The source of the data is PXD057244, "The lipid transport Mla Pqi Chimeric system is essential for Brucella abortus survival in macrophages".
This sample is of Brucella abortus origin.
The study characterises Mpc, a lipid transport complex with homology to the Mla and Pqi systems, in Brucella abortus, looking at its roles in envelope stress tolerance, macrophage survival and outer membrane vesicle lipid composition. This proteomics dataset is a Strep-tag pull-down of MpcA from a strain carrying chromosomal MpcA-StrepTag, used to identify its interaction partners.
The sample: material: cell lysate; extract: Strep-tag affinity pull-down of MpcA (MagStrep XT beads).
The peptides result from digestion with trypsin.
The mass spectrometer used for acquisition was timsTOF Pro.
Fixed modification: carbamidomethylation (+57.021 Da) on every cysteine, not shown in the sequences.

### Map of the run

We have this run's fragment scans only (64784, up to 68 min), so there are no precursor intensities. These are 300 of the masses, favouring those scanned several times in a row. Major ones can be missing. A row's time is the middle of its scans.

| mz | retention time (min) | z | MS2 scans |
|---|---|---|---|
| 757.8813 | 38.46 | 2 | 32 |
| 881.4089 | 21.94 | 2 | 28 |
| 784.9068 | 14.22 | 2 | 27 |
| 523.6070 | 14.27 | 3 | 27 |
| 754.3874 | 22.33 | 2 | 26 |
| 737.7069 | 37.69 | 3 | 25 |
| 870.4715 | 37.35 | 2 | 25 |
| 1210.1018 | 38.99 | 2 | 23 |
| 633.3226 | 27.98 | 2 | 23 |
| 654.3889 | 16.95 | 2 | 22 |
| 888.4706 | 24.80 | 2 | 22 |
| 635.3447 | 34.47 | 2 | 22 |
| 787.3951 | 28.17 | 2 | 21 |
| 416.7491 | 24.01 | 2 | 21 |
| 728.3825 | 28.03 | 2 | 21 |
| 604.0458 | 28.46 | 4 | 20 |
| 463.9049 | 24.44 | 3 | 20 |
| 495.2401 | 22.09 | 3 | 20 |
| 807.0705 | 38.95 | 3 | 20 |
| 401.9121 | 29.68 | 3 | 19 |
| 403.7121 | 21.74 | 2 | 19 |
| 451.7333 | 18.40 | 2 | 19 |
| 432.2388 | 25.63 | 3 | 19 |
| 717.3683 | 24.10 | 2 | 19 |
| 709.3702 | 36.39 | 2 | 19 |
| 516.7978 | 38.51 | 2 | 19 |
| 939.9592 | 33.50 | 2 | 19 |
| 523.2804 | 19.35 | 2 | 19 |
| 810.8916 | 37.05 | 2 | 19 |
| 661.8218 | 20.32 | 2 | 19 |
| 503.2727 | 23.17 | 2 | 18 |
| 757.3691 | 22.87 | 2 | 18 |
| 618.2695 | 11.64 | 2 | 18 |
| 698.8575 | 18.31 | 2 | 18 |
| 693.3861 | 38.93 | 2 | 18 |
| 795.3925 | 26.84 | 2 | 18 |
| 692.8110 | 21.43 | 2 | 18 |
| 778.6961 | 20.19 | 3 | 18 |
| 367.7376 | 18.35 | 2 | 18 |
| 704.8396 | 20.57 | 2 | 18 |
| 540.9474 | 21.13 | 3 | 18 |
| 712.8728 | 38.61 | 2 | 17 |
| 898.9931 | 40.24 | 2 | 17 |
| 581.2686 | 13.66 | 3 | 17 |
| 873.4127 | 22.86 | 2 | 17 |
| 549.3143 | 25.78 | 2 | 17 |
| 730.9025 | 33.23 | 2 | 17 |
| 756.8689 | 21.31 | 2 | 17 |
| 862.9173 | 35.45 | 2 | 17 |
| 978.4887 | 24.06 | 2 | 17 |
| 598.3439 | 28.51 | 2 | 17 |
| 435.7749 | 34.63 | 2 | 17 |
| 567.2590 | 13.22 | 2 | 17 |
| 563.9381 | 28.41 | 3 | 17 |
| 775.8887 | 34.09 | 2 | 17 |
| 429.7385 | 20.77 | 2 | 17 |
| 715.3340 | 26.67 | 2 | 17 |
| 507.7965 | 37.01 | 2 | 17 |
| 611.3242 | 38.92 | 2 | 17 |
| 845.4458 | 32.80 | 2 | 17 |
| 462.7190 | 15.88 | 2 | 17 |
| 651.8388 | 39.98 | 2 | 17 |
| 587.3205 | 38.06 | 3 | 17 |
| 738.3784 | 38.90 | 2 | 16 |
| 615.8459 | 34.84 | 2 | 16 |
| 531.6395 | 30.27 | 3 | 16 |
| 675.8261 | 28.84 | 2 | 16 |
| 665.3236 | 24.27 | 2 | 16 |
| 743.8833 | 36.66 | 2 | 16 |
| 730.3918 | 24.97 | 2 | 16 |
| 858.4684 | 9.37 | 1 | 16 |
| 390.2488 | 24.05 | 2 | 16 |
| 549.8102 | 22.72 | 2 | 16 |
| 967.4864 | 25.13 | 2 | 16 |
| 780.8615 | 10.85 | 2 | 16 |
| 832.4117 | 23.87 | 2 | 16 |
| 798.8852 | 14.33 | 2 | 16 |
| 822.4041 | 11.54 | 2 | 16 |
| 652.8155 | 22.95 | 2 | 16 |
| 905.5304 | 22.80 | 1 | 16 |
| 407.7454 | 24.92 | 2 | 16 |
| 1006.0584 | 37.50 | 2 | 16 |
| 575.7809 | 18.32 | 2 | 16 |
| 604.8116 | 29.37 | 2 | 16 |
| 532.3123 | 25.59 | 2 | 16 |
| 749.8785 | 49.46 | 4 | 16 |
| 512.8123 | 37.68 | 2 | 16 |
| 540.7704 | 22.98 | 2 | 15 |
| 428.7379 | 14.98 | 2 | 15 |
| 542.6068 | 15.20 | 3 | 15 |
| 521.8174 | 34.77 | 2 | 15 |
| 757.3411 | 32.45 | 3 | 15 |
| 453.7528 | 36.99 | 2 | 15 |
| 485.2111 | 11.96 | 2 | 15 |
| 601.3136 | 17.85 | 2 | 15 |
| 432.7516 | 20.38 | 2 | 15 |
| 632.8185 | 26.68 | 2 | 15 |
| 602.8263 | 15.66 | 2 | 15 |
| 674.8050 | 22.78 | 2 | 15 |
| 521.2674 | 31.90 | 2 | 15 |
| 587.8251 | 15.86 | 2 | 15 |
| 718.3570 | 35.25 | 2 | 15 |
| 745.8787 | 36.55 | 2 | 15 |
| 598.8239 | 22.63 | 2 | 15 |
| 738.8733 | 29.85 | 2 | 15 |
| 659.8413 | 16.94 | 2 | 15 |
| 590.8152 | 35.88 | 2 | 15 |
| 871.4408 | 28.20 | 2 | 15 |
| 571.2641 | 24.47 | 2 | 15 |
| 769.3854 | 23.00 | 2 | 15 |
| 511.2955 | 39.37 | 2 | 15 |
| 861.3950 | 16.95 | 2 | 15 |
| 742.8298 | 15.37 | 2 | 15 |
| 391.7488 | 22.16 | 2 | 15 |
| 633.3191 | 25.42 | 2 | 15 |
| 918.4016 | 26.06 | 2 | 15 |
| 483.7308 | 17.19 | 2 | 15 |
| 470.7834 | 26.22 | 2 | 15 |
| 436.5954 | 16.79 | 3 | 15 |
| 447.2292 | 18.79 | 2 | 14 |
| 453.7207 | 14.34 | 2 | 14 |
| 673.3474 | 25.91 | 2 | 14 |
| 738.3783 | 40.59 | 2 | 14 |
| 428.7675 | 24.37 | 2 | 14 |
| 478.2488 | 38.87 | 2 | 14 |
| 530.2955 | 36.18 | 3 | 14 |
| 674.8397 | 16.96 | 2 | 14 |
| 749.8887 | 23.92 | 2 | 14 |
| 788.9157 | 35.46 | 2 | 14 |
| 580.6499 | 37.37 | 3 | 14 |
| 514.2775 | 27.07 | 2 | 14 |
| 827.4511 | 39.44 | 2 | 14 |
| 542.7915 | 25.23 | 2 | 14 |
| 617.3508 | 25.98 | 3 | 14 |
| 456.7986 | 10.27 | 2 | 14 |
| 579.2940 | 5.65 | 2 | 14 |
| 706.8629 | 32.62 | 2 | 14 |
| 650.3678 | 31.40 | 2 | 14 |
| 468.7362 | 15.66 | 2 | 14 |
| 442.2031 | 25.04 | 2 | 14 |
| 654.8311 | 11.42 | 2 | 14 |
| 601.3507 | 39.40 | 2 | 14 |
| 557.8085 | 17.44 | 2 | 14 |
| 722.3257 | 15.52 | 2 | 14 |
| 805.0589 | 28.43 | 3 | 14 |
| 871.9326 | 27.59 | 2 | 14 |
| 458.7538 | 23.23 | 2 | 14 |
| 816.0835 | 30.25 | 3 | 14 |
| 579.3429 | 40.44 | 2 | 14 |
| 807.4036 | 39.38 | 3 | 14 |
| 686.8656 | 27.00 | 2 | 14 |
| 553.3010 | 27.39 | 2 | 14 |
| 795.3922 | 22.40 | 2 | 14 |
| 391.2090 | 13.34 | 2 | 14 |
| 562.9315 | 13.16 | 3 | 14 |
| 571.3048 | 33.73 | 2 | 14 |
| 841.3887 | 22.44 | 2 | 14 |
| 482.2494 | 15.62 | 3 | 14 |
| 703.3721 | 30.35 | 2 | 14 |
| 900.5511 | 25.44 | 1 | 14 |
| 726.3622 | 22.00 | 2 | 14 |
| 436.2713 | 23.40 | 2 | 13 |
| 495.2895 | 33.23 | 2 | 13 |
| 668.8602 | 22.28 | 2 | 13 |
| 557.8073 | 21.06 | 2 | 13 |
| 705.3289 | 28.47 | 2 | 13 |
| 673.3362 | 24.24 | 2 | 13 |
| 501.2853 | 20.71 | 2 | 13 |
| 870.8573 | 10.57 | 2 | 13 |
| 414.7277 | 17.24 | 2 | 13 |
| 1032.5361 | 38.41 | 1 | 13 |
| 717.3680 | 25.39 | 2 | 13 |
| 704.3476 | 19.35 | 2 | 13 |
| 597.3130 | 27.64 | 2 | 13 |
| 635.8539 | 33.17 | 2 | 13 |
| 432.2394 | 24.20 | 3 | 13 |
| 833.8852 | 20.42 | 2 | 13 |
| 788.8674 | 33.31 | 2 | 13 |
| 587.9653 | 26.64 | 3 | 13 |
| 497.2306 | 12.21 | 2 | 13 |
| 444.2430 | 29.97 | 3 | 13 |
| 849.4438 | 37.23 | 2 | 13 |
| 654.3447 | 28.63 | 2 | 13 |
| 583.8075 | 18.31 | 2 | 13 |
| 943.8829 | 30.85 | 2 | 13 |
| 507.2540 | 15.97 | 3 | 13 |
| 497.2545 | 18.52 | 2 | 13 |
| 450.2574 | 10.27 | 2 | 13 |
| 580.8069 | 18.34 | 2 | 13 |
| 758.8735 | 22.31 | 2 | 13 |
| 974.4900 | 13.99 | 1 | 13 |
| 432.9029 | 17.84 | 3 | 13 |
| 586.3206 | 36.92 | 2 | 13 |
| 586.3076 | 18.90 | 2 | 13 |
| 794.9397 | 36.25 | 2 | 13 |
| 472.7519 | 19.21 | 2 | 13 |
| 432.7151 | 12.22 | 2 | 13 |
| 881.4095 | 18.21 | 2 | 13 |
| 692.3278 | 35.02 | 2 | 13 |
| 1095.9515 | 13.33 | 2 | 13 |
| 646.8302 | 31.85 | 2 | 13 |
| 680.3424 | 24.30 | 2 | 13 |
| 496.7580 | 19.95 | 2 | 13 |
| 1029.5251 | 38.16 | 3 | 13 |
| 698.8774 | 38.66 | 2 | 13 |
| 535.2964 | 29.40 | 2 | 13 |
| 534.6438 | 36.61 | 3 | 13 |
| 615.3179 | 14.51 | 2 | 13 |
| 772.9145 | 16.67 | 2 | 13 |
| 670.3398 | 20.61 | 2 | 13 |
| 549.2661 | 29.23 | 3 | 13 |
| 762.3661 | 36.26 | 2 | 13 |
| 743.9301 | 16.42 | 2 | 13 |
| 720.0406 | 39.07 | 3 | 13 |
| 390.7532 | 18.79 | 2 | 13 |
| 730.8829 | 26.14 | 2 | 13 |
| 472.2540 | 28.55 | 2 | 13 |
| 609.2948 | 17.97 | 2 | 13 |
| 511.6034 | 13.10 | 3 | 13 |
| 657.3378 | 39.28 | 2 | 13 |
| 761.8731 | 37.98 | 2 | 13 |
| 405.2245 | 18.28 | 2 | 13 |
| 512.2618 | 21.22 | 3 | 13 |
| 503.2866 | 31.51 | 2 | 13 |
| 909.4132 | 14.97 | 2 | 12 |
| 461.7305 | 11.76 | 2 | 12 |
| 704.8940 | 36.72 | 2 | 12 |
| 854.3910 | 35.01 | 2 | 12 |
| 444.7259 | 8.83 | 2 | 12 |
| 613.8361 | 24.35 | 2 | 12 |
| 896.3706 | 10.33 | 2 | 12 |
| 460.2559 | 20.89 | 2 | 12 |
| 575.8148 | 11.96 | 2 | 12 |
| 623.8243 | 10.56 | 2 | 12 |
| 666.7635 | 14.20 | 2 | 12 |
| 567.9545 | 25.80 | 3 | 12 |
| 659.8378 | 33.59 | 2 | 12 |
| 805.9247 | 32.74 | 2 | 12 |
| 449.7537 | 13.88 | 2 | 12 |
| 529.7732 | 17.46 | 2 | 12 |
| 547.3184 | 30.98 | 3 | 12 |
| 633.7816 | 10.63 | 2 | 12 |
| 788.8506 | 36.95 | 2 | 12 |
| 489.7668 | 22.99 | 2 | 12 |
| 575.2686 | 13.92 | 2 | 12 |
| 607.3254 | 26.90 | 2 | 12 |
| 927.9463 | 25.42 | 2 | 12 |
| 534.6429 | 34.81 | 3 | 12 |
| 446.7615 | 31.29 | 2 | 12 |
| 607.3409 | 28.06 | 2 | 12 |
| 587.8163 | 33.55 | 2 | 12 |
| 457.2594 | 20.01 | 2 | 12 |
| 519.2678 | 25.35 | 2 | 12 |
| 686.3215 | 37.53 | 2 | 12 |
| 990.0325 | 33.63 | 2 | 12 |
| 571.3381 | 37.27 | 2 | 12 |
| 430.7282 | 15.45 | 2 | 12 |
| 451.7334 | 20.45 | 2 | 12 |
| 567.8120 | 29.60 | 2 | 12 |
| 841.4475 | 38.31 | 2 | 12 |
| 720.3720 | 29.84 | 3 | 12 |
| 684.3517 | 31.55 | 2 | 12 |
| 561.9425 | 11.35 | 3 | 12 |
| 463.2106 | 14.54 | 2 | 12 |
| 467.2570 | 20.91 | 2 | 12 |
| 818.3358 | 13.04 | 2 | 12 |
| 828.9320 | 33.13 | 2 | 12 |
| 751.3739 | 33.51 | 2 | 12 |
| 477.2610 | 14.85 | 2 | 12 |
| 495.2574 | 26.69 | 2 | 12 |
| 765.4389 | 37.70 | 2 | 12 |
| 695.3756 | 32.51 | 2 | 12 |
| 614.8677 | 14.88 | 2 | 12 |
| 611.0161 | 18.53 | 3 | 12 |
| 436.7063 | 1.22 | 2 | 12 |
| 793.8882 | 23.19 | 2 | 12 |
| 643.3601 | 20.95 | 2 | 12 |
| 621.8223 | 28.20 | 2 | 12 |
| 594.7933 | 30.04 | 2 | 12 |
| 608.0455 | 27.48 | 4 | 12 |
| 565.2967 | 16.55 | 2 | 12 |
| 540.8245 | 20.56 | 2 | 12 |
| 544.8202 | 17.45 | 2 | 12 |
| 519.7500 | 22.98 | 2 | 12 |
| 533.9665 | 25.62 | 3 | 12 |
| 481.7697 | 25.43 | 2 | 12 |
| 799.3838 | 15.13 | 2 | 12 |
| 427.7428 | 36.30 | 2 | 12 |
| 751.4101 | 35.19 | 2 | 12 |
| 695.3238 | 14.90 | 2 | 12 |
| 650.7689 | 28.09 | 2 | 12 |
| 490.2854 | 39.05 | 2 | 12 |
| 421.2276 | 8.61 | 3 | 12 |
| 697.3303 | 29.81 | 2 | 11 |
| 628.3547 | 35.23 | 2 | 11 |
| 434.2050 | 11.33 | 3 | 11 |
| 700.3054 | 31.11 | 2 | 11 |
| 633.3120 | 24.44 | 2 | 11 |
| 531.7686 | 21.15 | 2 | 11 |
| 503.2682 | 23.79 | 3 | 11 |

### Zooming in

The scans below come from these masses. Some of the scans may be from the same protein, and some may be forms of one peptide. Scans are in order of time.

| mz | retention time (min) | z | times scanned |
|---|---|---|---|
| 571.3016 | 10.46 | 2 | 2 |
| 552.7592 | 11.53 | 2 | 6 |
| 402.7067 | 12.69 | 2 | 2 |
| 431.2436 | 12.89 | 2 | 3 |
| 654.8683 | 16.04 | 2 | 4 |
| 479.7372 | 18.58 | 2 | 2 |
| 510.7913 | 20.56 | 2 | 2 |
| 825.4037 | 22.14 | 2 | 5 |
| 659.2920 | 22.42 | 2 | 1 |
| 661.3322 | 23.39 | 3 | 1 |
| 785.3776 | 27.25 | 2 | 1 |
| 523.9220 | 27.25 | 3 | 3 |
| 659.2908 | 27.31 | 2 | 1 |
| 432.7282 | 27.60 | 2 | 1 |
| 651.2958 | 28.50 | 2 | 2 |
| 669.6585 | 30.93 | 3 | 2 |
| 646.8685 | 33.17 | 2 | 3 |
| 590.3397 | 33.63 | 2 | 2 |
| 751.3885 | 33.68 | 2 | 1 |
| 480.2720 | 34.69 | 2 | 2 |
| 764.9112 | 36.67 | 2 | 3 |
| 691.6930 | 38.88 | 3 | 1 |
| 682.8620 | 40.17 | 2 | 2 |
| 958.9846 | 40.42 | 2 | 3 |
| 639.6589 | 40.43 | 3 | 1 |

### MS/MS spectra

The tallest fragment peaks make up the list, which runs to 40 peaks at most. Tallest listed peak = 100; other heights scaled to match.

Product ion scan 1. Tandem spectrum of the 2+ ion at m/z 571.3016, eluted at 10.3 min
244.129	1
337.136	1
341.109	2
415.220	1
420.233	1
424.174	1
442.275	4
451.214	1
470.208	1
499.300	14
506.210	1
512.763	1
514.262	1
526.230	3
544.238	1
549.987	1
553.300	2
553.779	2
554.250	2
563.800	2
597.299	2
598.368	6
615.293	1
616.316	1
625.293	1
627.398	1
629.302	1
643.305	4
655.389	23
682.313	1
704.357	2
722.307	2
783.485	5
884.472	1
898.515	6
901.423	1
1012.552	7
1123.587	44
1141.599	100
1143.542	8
Peak labels: y4 442.275, y5 499.300, y6 598.368, y7 655.389, y8 783.485, y9 898.515, y10 1012.552, b5 544.238, b6 643.305, b3-18 341.109, b5-18 526.230, b6-18 625.293, b7-18 682.313, parent 1141.599
Rank 1: ENDKGVGPVAR (0.99)
From: Transcriptional regulator, GntR family (BruAb2_1014, F8WJU3)

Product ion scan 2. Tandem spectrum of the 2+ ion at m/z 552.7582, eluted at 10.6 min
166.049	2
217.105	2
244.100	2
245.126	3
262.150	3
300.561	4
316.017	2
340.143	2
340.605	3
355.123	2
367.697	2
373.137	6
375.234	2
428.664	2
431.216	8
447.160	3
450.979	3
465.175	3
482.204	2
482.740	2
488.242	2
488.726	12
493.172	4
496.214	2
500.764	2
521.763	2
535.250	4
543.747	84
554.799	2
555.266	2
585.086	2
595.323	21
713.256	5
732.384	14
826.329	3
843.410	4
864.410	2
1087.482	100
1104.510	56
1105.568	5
Peak labels: no ion series assigned
Rank 1: none found

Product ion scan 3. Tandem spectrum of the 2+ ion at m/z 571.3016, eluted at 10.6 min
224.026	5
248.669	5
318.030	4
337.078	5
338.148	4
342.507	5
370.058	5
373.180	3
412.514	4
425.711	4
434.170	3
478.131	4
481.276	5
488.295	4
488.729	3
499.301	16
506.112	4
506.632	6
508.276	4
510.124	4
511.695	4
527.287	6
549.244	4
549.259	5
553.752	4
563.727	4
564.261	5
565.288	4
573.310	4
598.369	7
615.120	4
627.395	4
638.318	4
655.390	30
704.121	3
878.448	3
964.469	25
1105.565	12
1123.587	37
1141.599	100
The same precursor as scan 1 and at about the same time. Shared peaks include scan 1's y5, y6 and y7.
Peak labels: y5 499.301, y6 598.369, y7 655.390, b9-18 878.448, parent 1141.599
Rank 1: ENDKGVGPVAR (0.90)
From: Transcriptional regulator, GntR family (BruAb2_1014, F8WJU3)

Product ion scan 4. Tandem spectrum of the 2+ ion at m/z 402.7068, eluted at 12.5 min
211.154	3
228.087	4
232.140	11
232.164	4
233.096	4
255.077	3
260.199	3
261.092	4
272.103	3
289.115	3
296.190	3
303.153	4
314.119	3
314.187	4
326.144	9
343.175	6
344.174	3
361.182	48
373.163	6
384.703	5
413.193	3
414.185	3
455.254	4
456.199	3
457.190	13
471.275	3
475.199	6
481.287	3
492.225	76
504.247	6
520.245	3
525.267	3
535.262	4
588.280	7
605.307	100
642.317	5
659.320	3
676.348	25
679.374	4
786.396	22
Peak labels: y2 232.140, y3 361.182, y4 492.225, y5 605.307, y5^2 303.153, y6 676.348, y3-18 343.175, y4-17 475.199, y5-17 588.280, y6-17 659.320, ME-28 internal 233.096, ME internal 261.092
Rank 1: QALMEGR (0.50) / QAIMEGR (0.50)
I/L variants: identical fragment masses.
From: Transcriptional regulator, GntR family (BruAb2_1014, F8WJU3)

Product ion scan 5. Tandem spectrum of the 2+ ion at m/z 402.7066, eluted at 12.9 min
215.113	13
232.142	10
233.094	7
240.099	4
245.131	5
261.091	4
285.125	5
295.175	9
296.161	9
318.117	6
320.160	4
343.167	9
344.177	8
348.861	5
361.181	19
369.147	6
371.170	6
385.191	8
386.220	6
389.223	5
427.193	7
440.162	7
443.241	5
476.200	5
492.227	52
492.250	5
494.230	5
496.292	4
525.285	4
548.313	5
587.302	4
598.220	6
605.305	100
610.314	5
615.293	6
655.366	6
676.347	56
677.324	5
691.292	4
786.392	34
Peak labels: y2 232.142, y3 361.181, y4 492.227, y5 605.305, y6 676.347, y2-17 215.113, y3-18 343.167, y5-18 587.302, b3-18 295.175, b3-17 296.161, b4-17 427.193, ME-28 internal 233.094, LM internal 245.131, ME internal 261.091
Rank 1: QALMEGR (0.50) / QAIMEGR (0.50)
I/L variants: identical fragment masses.
From: Transcriptional regulator, GntR family (BruAb2_1014, F8WJU3)

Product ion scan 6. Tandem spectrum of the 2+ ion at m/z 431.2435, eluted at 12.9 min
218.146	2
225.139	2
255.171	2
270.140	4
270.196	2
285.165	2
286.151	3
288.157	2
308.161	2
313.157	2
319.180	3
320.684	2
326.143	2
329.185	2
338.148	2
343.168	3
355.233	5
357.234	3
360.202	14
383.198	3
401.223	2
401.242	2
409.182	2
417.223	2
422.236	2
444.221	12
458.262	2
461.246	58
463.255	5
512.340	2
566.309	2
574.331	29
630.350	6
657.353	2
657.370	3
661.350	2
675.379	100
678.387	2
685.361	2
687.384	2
Peak labels: y3 360.202, y4 461.246, y5 574.331, y6 675.379, b3 288.157, b4 401.242, y2-17 286.151, y3-17 343.168, y4-17 444.221, y6-18 657.370, y6-18^2 329.185, b3-18 270.140, parent-18^2 422.236
Rank 1: SVTITGQR (0.99)
From: ATP-dependent zinc metalloprotease FtsH (ftsH, Q57BI9)

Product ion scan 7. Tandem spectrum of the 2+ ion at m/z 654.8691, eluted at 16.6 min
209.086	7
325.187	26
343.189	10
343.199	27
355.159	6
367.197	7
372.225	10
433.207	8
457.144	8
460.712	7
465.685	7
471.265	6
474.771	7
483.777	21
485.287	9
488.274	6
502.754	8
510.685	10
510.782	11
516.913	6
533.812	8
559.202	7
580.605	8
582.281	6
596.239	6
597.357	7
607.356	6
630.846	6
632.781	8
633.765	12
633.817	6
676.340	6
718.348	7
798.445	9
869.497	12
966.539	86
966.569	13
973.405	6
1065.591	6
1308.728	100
Peak labels: no ion series assigned
Rank 1: not identified

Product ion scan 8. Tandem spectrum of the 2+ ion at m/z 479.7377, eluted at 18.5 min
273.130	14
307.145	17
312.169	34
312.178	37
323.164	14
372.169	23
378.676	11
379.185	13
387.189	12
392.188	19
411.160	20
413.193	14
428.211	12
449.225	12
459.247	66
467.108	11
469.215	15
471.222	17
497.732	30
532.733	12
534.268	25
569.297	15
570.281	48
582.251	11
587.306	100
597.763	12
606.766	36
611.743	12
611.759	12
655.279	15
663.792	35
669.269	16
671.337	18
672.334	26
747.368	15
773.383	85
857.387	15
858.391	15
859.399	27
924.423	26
Peak labels: y2 312.178, y3 459.247, y4 587.306, y5 773.383, b3 372.169, y4-18 569.297, y4-17 570.281, parent-17^2 471.222, QFH internal 413.193
Rank 1: ANWQFHR (0.99)
From: Transcriptional regulator, GntR family (BruAb2_1014, F8WJU3)

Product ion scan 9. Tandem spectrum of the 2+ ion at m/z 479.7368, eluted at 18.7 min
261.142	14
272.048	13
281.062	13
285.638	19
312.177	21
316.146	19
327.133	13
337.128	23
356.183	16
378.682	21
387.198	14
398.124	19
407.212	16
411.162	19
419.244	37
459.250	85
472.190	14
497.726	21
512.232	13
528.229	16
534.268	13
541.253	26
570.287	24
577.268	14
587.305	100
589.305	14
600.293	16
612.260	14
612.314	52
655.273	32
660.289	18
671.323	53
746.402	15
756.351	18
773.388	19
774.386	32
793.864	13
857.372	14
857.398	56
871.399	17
Same precursor as scan 8 and at about the same time. The peaks in common include scan 8's y2, y3, y4 and y5.
Peak labels: y2 312.177, y3 459.250, y4 587.305, y5 773.388, y5^2 387.198, y4-17 570.287, y4-17^2 285.638, y5-17 756.351, y5-17^2 378.682
Rank 1: ANWQFHR (0.95)
From: Transcriptional regulator, GntR family (BruAb2_1014, F8WJU3)

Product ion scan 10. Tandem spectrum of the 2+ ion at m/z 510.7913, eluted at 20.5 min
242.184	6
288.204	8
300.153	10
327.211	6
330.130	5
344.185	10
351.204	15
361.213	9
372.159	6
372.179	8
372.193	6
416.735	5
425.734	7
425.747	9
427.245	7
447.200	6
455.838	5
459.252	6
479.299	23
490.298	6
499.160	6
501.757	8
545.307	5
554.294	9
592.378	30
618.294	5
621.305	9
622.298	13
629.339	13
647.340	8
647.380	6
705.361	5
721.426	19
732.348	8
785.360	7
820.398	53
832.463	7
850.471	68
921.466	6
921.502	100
Peak labels: y3 351.204, y4 479.299, y5 592.378, y6 721.426, y6^2 361.213, y7 850.471, y7^2 425.734, y8 921.502, b3 300.153, y7-18 832.463, y7-18^2 416.735, LK internal 242.184, AEE internal 330.130
Rank 1: VAEELKFGK (0.99)
From: ATP-dependent zinc metalloprotease FtsH (ftsH, Q57BI9)

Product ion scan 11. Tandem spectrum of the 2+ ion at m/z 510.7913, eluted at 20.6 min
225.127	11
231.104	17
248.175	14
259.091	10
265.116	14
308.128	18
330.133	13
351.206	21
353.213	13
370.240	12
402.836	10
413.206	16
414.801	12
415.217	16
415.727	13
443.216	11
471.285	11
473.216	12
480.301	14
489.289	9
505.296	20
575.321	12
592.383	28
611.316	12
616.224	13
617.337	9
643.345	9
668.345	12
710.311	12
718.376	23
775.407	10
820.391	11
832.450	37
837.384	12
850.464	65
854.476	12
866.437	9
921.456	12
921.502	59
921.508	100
The same precursor as scan 10 and at about the same time. Recurring here: scan 10's y3, y5, y7 and y8.
Peak labels: y3 351.206, y5 592.383, y7 850.464, y8 921.502, y7-18 832.450, AEEL internal 443.216
Rank 1: VAEELKFGK (0.98)
From: ATP-dependent zinc metalloprotease FtsH (ftsH, Q57BI9)

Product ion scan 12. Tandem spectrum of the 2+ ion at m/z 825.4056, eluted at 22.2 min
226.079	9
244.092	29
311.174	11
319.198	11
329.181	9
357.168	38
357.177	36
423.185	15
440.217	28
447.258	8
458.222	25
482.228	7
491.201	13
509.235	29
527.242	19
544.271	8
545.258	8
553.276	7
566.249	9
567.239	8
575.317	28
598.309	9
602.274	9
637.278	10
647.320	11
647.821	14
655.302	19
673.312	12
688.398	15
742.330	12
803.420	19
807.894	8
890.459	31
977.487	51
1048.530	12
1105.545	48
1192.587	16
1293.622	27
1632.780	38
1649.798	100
Peak labels: y3 319.198, y4 447.258, y5 575.317, y6 688.398, y7 803.420, y8 890.459, y9 977.487, y10 1048.530, y11 1105.545, y11^2 553.276, y12 1192.587, y13 1293.622, y13^2 647.320, b2 244.092, b3 357.177, b4 458.222, b5 545.258, b6 602.274, b7 673.312, y11-18^2 544.271, b2-18 226.079, b4-18 440.217, b5-18 527.242, b7-18 655.302, b8-18 742.330, a3 329.181, parent 1649.798, y13^2 iso1 647.821
Rank 1: ENITSGASSDIQQATK (0.99)
From: ATP-dependent zinc metalloprotease FtsH (ftsH, Q57BI9)

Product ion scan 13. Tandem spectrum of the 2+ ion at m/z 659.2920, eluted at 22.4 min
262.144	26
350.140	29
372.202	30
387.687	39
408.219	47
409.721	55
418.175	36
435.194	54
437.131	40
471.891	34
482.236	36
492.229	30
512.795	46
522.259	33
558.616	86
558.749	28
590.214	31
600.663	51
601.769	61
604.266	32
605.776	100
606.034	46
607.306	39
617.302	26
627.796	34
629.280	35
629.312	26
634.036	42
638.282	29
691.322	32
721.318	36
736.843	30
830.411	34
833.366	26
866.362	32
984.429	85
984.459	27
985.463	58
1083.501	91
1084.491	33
Peak labels: y2 262.144, y8 984.429, y9 1083.501, b4 435.194, y7-17 866.362
Rank 1: SM(ox)VTQWGYSDK (0.90)
From: ATP-dependent zinc metalloprotease FtsH (ftsH, Q57BI9)

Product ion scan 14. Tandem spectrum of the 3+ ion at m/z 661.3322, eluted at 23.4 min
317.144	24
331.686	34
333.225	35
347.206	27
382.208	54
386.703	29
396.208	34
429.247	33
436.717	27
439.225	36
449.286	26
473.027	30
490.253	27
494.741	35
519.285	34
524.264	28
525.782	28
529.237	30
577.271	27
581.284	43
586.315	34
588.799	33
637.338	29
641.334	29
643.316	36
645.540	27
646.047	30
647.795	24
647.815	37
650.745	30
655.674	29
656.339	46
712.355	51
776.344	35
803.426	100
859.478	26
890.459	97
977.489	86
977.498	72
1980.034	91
Relative to scan 12, the neutral mass is about 332.18 Da heavier. Recurring here: scan 12's y7, y8 and y9.
Peak labels: y7 803.426, y8 890.459, y9 977.489, b8^2 439.225, b13^2 647.795, y4-18 429.247, b7-18^2 386.703, b10-17^2 494.741, b12-18^2 581.284, TSGA internal 317.144
Rank 1: FGKENITSGASSDIQQATK (0.90)
From: ATP-dependent zinc metalloprotease FtsH (ftsH, Q57BI9)

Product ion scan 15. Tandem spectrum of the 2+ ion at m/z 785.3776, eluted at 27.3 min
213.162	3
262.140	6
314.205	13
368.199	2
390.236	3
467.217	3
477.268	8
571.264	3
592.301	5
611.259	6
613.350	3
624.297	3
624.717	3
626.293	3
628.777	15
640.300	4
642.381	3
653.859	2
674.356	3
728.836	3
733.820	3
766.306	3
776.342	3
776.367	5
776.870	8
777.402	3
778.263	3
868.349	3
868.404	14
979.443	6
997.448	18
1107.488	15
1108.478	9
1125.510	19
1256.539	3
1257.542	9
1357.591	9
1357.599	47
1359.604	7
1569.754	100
Peak labels: y2 262.140, y3 390.236, y4 477.268, y5 592.301, y7 868.404, y8 997.448, y9 1125.510, y10 1256.539, y10^2 628.777, y11 1357.591, y12^2 728.836, b2 213.162, b3 314.205, y8-18 979.443, y9-18 1107.488, y9-17 1108.478, parent-18^2 776.367, parent-17^2 776.870, parent 1569.754
Rank 1: LVTMQEFEDSKDK (0.99)
From: ATP-dependent zinc metalloprotease FtsH (ftsH, Q57BI9)

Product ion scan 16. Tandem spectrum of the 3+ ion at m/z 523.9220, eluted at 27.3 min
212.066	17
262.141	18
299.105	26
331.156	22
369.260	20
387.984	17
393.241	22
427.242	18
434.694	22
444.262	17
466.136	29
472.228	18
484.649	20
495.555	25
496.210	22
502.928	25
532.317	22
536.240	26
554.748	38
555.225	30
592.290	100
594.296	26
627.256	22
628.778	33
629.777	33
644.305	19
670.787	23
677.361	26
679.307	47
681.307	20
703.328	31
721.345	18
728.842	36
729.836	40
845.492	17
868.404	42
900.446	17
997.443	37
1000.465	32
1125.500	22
Same neutral mass as scan 15, at another charge and at about the same time. The peaks in common include scan 15's y2, y5, y7, y8, y9, y10^2 and y12^2.
Peak labels: y2 262.141, y5 592.290, y6 721.345, y7 868.404, y8 997.443, y9 1125.500, y10^2 628.778, y11^2 679.307, y12^2 728.842, y6-18 703.328, y9-17^2 554.748, y11-17^2 670.787, b4-18 427.242
Rank 1: LVTMQEFEDSKDK (0.99)
From: ATP-dependent zinc metalloprotease FtsH (ftsH, Q57BI9)

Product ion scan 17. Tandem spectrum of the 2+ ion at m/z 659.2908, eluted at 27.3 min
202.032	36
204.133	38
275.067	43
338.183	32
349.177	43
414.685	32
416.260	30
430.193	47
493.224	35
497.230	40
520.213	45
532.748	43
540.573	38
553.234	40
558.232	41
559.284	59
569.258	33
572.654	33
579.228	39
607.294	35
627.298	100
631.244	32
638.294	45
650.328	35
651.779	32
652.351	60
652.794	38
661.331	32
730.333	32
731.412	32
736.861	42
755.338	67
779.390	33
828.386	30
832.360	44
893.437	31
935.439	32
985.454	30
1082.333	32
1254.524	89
Peak labels: y3 349.177, y5 569.258, y6 755.338, parent-64^2 627.298
Rank 1: SM(ox)VTQWGYSDK (0.90)
From: ATP-dependent zinc metalloprotease FtsH (ftsH, Q57BI9)

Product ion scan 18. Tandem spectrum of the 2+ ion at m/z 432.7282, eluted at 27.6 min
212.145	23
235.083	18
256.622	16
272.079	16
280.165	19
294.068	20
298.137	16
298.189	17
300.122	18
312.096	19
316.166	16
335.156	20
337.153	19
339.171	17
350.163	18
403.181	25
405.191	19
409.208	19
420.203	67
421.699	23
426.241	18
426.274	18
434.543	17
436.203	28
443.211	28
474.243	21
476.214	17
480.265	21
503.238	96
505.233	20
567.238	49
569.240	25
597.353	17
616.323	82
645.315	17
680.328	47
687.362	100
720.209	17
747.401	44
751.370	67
Peak labels: y4 420.203, y5 567.238, y6 680.328, y7 751.370, y4-17 403.181, y5-64 503.238, y6-64 616.323, y7-64 687.362
Rank 1: LAIM(ox)MGGR (0.85) / LAIMM(ox)GGR (0.15)
Same sequence; the site is what is uncertain.
From: ATP-dependent zinc metalloprotease FtsH (ftsH, Q57BI9)

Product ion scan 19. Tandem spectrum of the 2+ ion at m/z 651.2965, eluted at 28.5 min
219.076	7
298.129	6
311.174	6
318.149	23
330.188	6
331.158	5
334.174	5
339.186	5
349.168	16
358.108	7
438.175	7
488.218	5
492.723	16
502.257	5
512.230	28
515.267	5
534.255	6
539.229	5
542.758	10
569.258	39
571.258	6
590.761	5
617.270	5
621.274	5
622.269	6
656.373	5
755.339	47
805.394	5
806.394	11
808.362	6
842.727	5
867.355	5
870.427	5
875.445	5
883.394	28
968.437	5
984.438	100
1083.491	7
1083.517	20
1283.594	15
Compared with scan 17, this peptide measures about 15.99 Da lighter. Shared peaks include that scan's y3, y5 and y6.
Peak labels: y3 349.168, y4 512.230, y5 569.258, y6 755.339, y7 883.394, y8 984.438, y8^2 492.723, y9 1083.517, b2 219.076, b3 318.149, y3-18 331.158
Rank 1: SMVTQWGYSDK (0.99)
From: ATP-dependent zinc metalloprotease FtsH (ftsH, Q57BI9)

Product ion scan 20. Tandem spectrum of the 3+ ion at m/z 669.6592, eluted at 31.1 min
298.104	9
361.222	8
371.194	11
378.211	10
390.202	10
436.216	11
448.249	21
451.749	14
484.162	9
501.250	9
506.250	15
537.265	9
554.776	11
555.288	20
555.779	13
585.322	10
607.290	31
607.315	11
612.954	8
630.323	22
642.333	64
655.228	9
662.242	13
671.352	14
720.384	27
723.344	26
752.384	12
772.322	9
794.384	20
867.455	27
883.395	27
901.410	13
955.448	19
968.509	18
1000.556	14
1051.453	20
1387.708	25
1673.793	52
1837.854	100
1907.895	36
Peak labels: y3 361.222, y4 448.249, y6 642.333, y7^2 378.211, y8^2 451.749, y11^2 630.323, y12 1387.708, y15 1673.793, y16^3 612.954, y17 1907.895
Rank 1: VAYGDNQEEVFLGHSVSR (0.99)
From: ATP-dependent zinc metalloprotease FtsH (ftsH, Q57BI9)

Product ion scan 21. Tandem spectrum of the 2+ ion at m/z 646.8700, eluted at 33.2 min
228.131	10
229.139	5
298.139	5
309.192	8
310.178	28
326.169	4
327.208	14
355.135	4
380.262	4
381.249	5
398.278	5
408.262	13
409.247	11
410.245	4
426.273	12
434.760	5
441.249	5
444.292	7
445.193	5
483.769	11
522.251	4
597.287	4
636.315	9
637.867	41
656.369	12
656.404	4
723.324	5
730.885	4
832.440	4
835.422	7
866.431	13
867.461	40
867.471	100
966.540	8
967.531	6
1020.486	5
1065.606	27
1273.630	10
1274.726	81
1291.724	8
Peak labels: y4 444.292, y6 656.369, y8 867.471, y9 966.540, y9^2 483.769, y10 1065.606, b2 228.131, b3 327.208, b4 426.273, b3-18 309.192, b3-17 310.178, b4-18 408.262, b4-17 409.247, a4 398.278, parent-18^2 637.867, PDI internal 326.169
Rank 1: QVVVPNPDIVGR (0.90)
From: ATP-dependent zinc metalloprotease FtsH (ftsH, Q57BI9)

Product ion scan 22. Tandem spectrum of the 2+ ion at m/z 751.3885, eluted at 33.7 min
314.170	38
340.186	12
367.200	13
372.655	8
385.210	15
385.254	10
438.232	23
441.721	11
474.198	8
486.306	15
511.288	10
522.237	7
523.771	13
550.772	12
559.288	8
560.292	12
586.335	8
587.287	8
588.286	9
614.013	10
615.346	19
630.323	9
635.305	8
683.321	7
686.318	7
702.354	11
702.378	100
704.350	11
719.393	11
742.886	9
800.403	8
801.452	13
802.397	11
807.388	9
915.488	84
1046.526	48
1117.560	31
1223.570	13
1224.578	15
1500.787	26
Peak labels: y3 385.254, y4 486.306, y5 615.346, y6 702.378, y7 801.452, y8 915.488, y9 1046.526, y9^2 523.771, y10 1117.560, y10^2 559.288, y12^2 630.323, b3 314.170, b4 385.210, b6 587.287, b8 800.403, y10-17^2 550.772, b4-18 367.200, b5-18 438.232, b7-18 683.321, parent-17^2 742.886
Rank 1: ELAAAMNVSETPIR (0.99)
From: Transcriptional regulator, GntR family (BruAb2_1014, F8WJU3)

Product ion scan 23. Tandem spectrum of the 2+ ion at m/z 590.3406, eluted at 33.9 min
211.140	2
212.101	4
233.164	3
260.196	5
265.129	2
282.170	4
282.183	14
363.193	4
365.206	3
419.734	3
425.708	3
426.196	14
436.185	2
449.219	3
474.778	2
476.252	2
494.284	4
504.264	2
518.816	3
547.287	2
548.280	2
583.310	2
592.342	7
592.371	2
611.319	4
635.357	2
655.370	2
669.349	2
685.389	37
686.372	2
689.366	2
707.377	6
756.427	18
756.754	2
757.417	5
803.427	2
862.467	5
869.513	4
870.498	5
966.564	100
Peak labels: y2 260.196, y6 685.389, y7 756.427, y8 869.513, y9 966.564, b6 592.342, y9-18^2 474.778, b7-17 689.366, PLA internal 282.183, PNVD internal 426.196
Rank 1: NVPLAPNVDIK (0.99)
From: ATP-dependent zinc metalloprotease FtsH (ftsH, Q57BI9)

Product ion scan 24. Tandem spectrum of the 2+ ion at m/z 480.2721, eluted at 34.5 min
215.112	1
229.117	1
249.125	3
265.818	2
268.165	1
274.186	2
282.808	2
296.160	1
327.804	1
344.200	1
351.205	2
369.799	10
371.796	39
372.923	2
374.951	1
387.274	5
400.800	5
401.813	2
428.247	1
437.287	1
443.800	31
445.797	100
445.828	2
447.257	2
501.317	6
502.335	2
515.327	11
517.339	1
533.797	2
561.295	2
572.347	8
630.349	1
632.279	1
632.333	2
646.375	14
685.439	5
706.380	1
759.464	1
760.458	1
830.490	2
Peak labels: y2 274.186, y3 387.274, y4 515.327, y5 646.375, y6 759.464, y7 830.490, b3-18 296.160
Rank 1: EALMQLVR (0.90)
From: Transcriptional regulator, GntR family (BruAb2_1014, F8WJU3)

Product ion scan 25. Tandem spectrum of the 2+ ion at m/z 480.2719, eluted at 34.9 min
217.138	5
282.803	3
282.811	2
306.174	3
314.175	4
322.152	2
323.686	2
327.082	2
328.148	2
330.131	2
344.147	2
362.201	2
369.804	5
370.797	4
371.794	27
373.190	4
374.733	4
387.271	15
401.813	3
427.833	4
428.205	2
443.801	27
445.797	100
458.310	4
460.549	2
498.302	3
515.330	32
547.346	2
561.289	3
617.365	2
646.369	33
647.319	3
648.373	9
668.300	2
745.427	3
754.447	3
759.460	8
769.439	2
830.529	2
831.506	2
Same precursor as scan 24 and at about the same time. Shared peaks include that scan's y3, y4, y5 and y6.
Peak labels: y3 387.271, y4 515.330, y5 646.369, y5^2 323.686, y6 759.460, b3 314.175, y4-17 498.302, LMQ internal 373.190
Rank 1: EALMQLVR (0.98)
From: Transcriptional regulator, GntR family (BruAb2_1014, F8WJU3)

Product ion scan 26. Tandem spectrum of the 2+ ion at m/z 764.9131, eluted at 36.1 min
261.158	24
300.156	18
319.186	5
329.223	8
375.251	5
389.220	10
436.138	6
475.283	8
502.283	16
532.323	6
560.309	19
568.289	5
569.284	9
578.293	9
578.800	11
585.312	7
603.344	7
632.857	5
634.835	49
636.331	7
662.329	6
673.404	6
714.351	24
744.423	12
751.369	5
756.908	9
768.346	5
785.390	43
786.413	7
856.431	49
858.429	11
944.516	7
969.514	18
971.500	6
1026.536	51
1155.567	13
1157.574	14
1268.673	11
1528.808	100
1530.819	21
Peak labels: y5 585.312, y6 714.351, y7 785.390, y8 856.431, y9 969.514, y10 1026.536, y11 1155.567, y11^2 578.293, y12 1268.673, y12^2 634.835, b2 261.158, b5 560.309, b6 673.404, b7 744.423, b9 944.516, y5-17 568.289, y11-18^2 569.284, parent 1528.808, LEG internal 300.156, y11^2 iso1 578.800
Rank 1: LFLEGLAAEHATTR (0.99)
From: Transcriptional regulator, GntR family (BruAb2_1014, F8WJU3)

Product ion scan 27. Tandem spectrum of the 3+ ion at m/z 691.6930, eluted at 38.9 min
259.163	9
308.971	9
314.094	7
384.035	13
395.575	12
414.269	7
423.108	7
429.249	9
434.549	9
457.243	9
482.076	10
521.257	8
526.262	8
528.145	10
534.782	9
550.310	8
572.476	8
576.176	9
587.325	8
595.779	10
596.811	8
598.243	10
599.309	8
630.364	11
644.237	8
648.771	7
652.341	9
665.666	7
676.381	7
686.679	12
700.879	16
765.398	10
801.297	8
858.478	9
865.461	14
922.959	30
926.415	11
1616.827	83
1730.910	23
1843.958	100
Peak labels: y5 630.364, y7 858.478, y9^2 550.310, y12^2 700.879, y13^2 765.398, y14 1616.827, y15^2 865.461, y16 1843.958, b4 457.243, b5-18 526.262, a4 429.249
Rank 1: TQNISEETAQIIDAEVRR (0.90)
From: ATP-dependent zinc metalloprotease FtsH (ftsH, Q57BI9)

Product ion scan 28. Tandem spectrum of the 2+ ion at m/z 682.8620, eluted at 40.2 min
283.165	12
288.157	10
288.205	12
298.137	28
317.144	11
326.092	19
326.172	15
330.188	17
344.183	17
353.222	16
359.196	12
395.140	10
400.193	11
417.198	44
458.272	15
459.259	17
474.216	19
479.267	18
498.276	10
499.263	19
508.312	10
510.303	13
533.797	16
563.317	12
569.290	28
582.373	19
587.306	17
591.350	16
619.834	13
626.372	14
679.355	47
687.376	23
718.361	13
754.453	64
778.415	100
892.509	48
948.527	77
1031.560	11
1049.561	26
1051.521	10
Peak labels: y2 288.205, y5 679.355, y6 778.415, y8 948.527, y9 1049.561, b4 417.198, b5 474.216, b6 587.306, y4-18 498.276, y4-17 499.263, y9-18 1031.560, b3-18 298.137, b6-18 569.290, a3 288.157
Rank 1: DSLTGLVYNNLR (0.99)
From: Transcriptional regulator, GntR family (BruAb2_1014, F8WJU3)

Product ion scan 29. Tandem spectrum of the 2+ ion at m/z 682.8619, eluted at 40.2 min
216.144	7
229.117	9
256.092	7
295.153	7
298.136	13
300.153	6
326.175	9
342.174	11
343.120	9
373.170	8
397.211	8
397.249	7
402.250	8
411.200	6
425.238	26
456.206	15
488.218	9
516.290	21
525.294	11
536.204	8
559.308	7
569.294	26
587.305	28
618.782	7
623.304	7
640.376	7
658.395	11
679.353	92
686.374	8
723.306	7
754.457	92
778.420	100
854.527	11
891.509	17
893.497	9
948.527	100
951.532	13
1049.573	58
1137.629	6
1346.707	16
The same precursor as scan 28 and at about the same time. The peaks in common include that scan's b6, y5, y6, y8 and y9.
Peak labels: y3 402.250, y4 516.290, y5 679.353, y6 778.420, y7 891.509, y8 948.527, y9 1049.573, y9^2 525.294, b6 587.305, b7 686.374, b3-18 298.136, b5-18 456.206, b6-18 569.294, a6 559.308
Rank 1: DSLTGLVYNNLR (0.99)
From: Transcriptional regulator, GntR family (BruAb2_1014, F8WJU3)

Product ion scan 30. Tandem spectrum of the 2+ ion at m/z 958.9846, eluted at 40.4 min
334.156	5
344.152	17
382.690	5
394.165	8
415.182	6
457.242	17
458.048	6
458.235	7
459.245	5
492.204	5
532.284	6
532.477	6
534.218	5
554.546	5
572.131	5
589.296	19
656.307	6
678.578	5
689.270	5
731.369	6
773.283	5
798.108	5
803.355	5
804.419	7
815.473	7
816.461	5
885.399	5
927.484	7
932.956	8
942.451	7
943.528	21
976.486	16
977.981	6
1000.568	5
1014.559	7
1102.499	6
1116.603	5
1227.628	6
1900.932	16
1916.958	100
Peak labels: y5 589.296, y7 815.473, y8 943.528, y9 1014.559, b3 344.152, b4 457.242, b10 1102.499, y11-17 1227.628, b8-18 885.399, parent 1916.958, DAEV internal 415.182
Rank 1: TQNISEETAQIIDAEVR (0.90)
From: ATP-dependent zinc metalloprotease FtsH (ftsH, Q57BI9)

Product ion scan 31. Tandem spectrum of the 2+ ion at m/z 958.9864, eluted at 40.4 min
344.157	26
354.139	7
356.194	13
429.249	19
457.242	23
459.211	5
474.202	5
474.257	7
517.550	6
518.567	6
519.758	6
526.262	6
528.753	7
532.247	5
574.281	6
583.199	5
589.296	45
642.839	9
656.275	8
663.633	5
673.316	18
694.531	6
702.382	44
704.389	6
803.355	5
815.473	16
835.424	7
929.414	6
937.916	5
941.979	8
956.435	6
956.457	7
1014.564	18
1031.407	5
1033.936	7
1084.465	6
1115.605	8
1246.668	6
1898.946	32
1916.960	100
The same precursor as scan 30 and at about the same time. The peaks in common include scan 30's b3, b4, y5, y7 and y9.
Peak labels: y5 589.296, y6 702.382, y7 815.473, y9 1014.564, y10 1115.605, b3 344.157, b4 457.242, b6 673.316, y15-18^2 835.424, b5-18 526.262, b9-18 956.435, a4 429.249, parent 1916.960, QNI internal 356.194, ISEE internal 459.211
Rank 1: TQNISEETAQIIDAEVR (0.99)
From: ATP-dependent zinc metalloprotease FtsH (ftsH, Q57BI9)

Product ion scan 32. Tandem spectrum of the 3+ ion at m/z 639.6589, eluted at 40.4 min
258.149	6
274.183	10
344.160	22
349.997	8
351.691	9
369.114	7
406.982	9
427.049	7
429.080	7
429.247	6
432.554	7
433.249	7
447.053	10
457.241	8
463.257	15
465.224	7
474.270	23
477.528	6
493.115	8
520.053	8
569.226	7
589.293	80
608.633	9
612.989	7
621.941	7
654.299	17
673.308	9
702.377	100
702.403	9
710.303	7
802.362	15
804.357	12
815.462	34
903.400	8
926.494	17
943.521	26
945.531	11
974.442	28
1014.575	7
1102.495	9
Same neutral mass as scan 30, in a different charge state and at about the same time. Recurring here: that scan's b3, b4, b10, y5, y7, y8 and y9.
Peak labels: y2 274.183, y4 474.270, y5 589.293, y6 702.377, y6^2 351.691, y7 815.462, y8 943.521, y9 1014.575, b3 344.160, b4 457.241, b6 673.308, b7 802.362, b8 903.400, b9 974.442, b10 1102.495, y8-17 926.494, y8-18^2 463.257, a4 429.247
Rank 1: TQNISEETAQIIDAEVR (0.99)
From: ATP-dependent zinc metalloprotease FtsH (ftsH, Q57BI9)

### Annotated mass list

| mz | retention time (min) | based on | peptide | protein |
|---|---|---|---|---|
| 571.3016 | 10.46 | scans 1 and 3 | ENDKGVGPVAR | Transcriptional regulator, GntR family (F8WJU3) |
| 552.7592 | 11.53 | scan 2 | unlabelled | - |
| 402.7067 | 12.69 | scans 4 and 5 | QALMEGR (I or L uncertain) | Transcriptional regulator, GntR family (F8WJU3) |
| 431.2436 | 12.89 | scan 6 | SVTITGQR | ftsH |
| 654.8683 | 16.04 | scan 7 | unlabelled | - |
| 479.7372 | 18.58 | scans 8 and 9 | ANWQFHR | Transcriptional regulator, GntR family (F8WJU3) |
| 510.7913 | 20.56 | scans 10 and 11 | VAEELKFGK | ftsH |
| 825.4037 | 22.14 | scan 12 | ENITSGASSDIQQATK | ftsH |
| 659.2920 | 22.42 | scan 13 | SM(ox)VTQWGYSDK | ftsH |
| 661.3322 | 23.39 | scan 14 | FGKENITSGASSDIQQATK | ftsH |
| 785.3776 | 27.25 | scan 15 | LVTMQEFEDSKDK | ftsH |
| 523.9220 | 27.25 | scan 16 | LVTMQEFEDSKDK | ftsH |
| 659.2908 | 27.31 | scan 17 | SM(ox)VTQWGYSDK | ftsH |
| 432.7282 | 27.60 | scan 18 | LAIM(ox)MGGR (site uncertain) | ftsH |
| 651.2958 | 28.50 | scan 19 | SMVTQWGYSDK | ftsH |
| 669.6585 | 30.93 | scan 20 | VAYGDNQEEVFLGHSVSR | ftsH |
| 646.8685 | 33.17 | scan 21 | QVVVPNPDIVGR | ftsH |
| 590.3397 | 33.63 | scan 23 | NVPLAPNVDIK | ftsH |
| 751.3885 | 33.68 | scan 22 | ELAAAMNVSETPIR | Transcriptional regulator, GntR family (F8WJU3) |
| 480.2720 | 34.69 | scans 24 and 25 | EALMQLVR | Transcriptional regulator, GntR family (F8WJU3) |
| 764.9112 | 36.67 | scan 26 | LFLEGLAAEHATTR | Transcriptional regulator, GntR family (F8WJU3) |
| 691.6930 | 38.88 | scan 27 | TQNISEETAQIIDAEVRR | ftsH |
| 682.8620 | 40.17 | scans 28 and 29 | DSLTGLVYNNLR | Transcriptional regulator, GntR family (F8WJU3) |
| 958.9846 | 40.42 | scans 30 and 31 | TQNISEETAQIIDAEVR | ftsH |
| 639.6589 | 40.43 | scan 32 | TQNISEETAQIIDAEVR | ftsH |

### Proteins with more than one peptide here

- Scans 1, 3, 4, 5, 8, 9, 22, 24, 25, 26, 28 and 29: 7 peptides of Transcriptional regulator, GntR family (BruAb2_1014, F8WJU3). These scans cover residues 11-40, 51-72, 102-115 and 146-152 of its 243 residues.
- Scans 6, 10, 11, 12, 13, 14, 15, 16, 17, 18, 19, 20, 21, 23, 27, 30, 31 and 32: 12 peptides of ATP-dependent zinc metalloprotease FtsH (ftsH, Q57BI9). These scans cover residues 53-60, 321-332, 342-352, 384-396, 470-502, 506-516 and 520-555 of its 644 residues.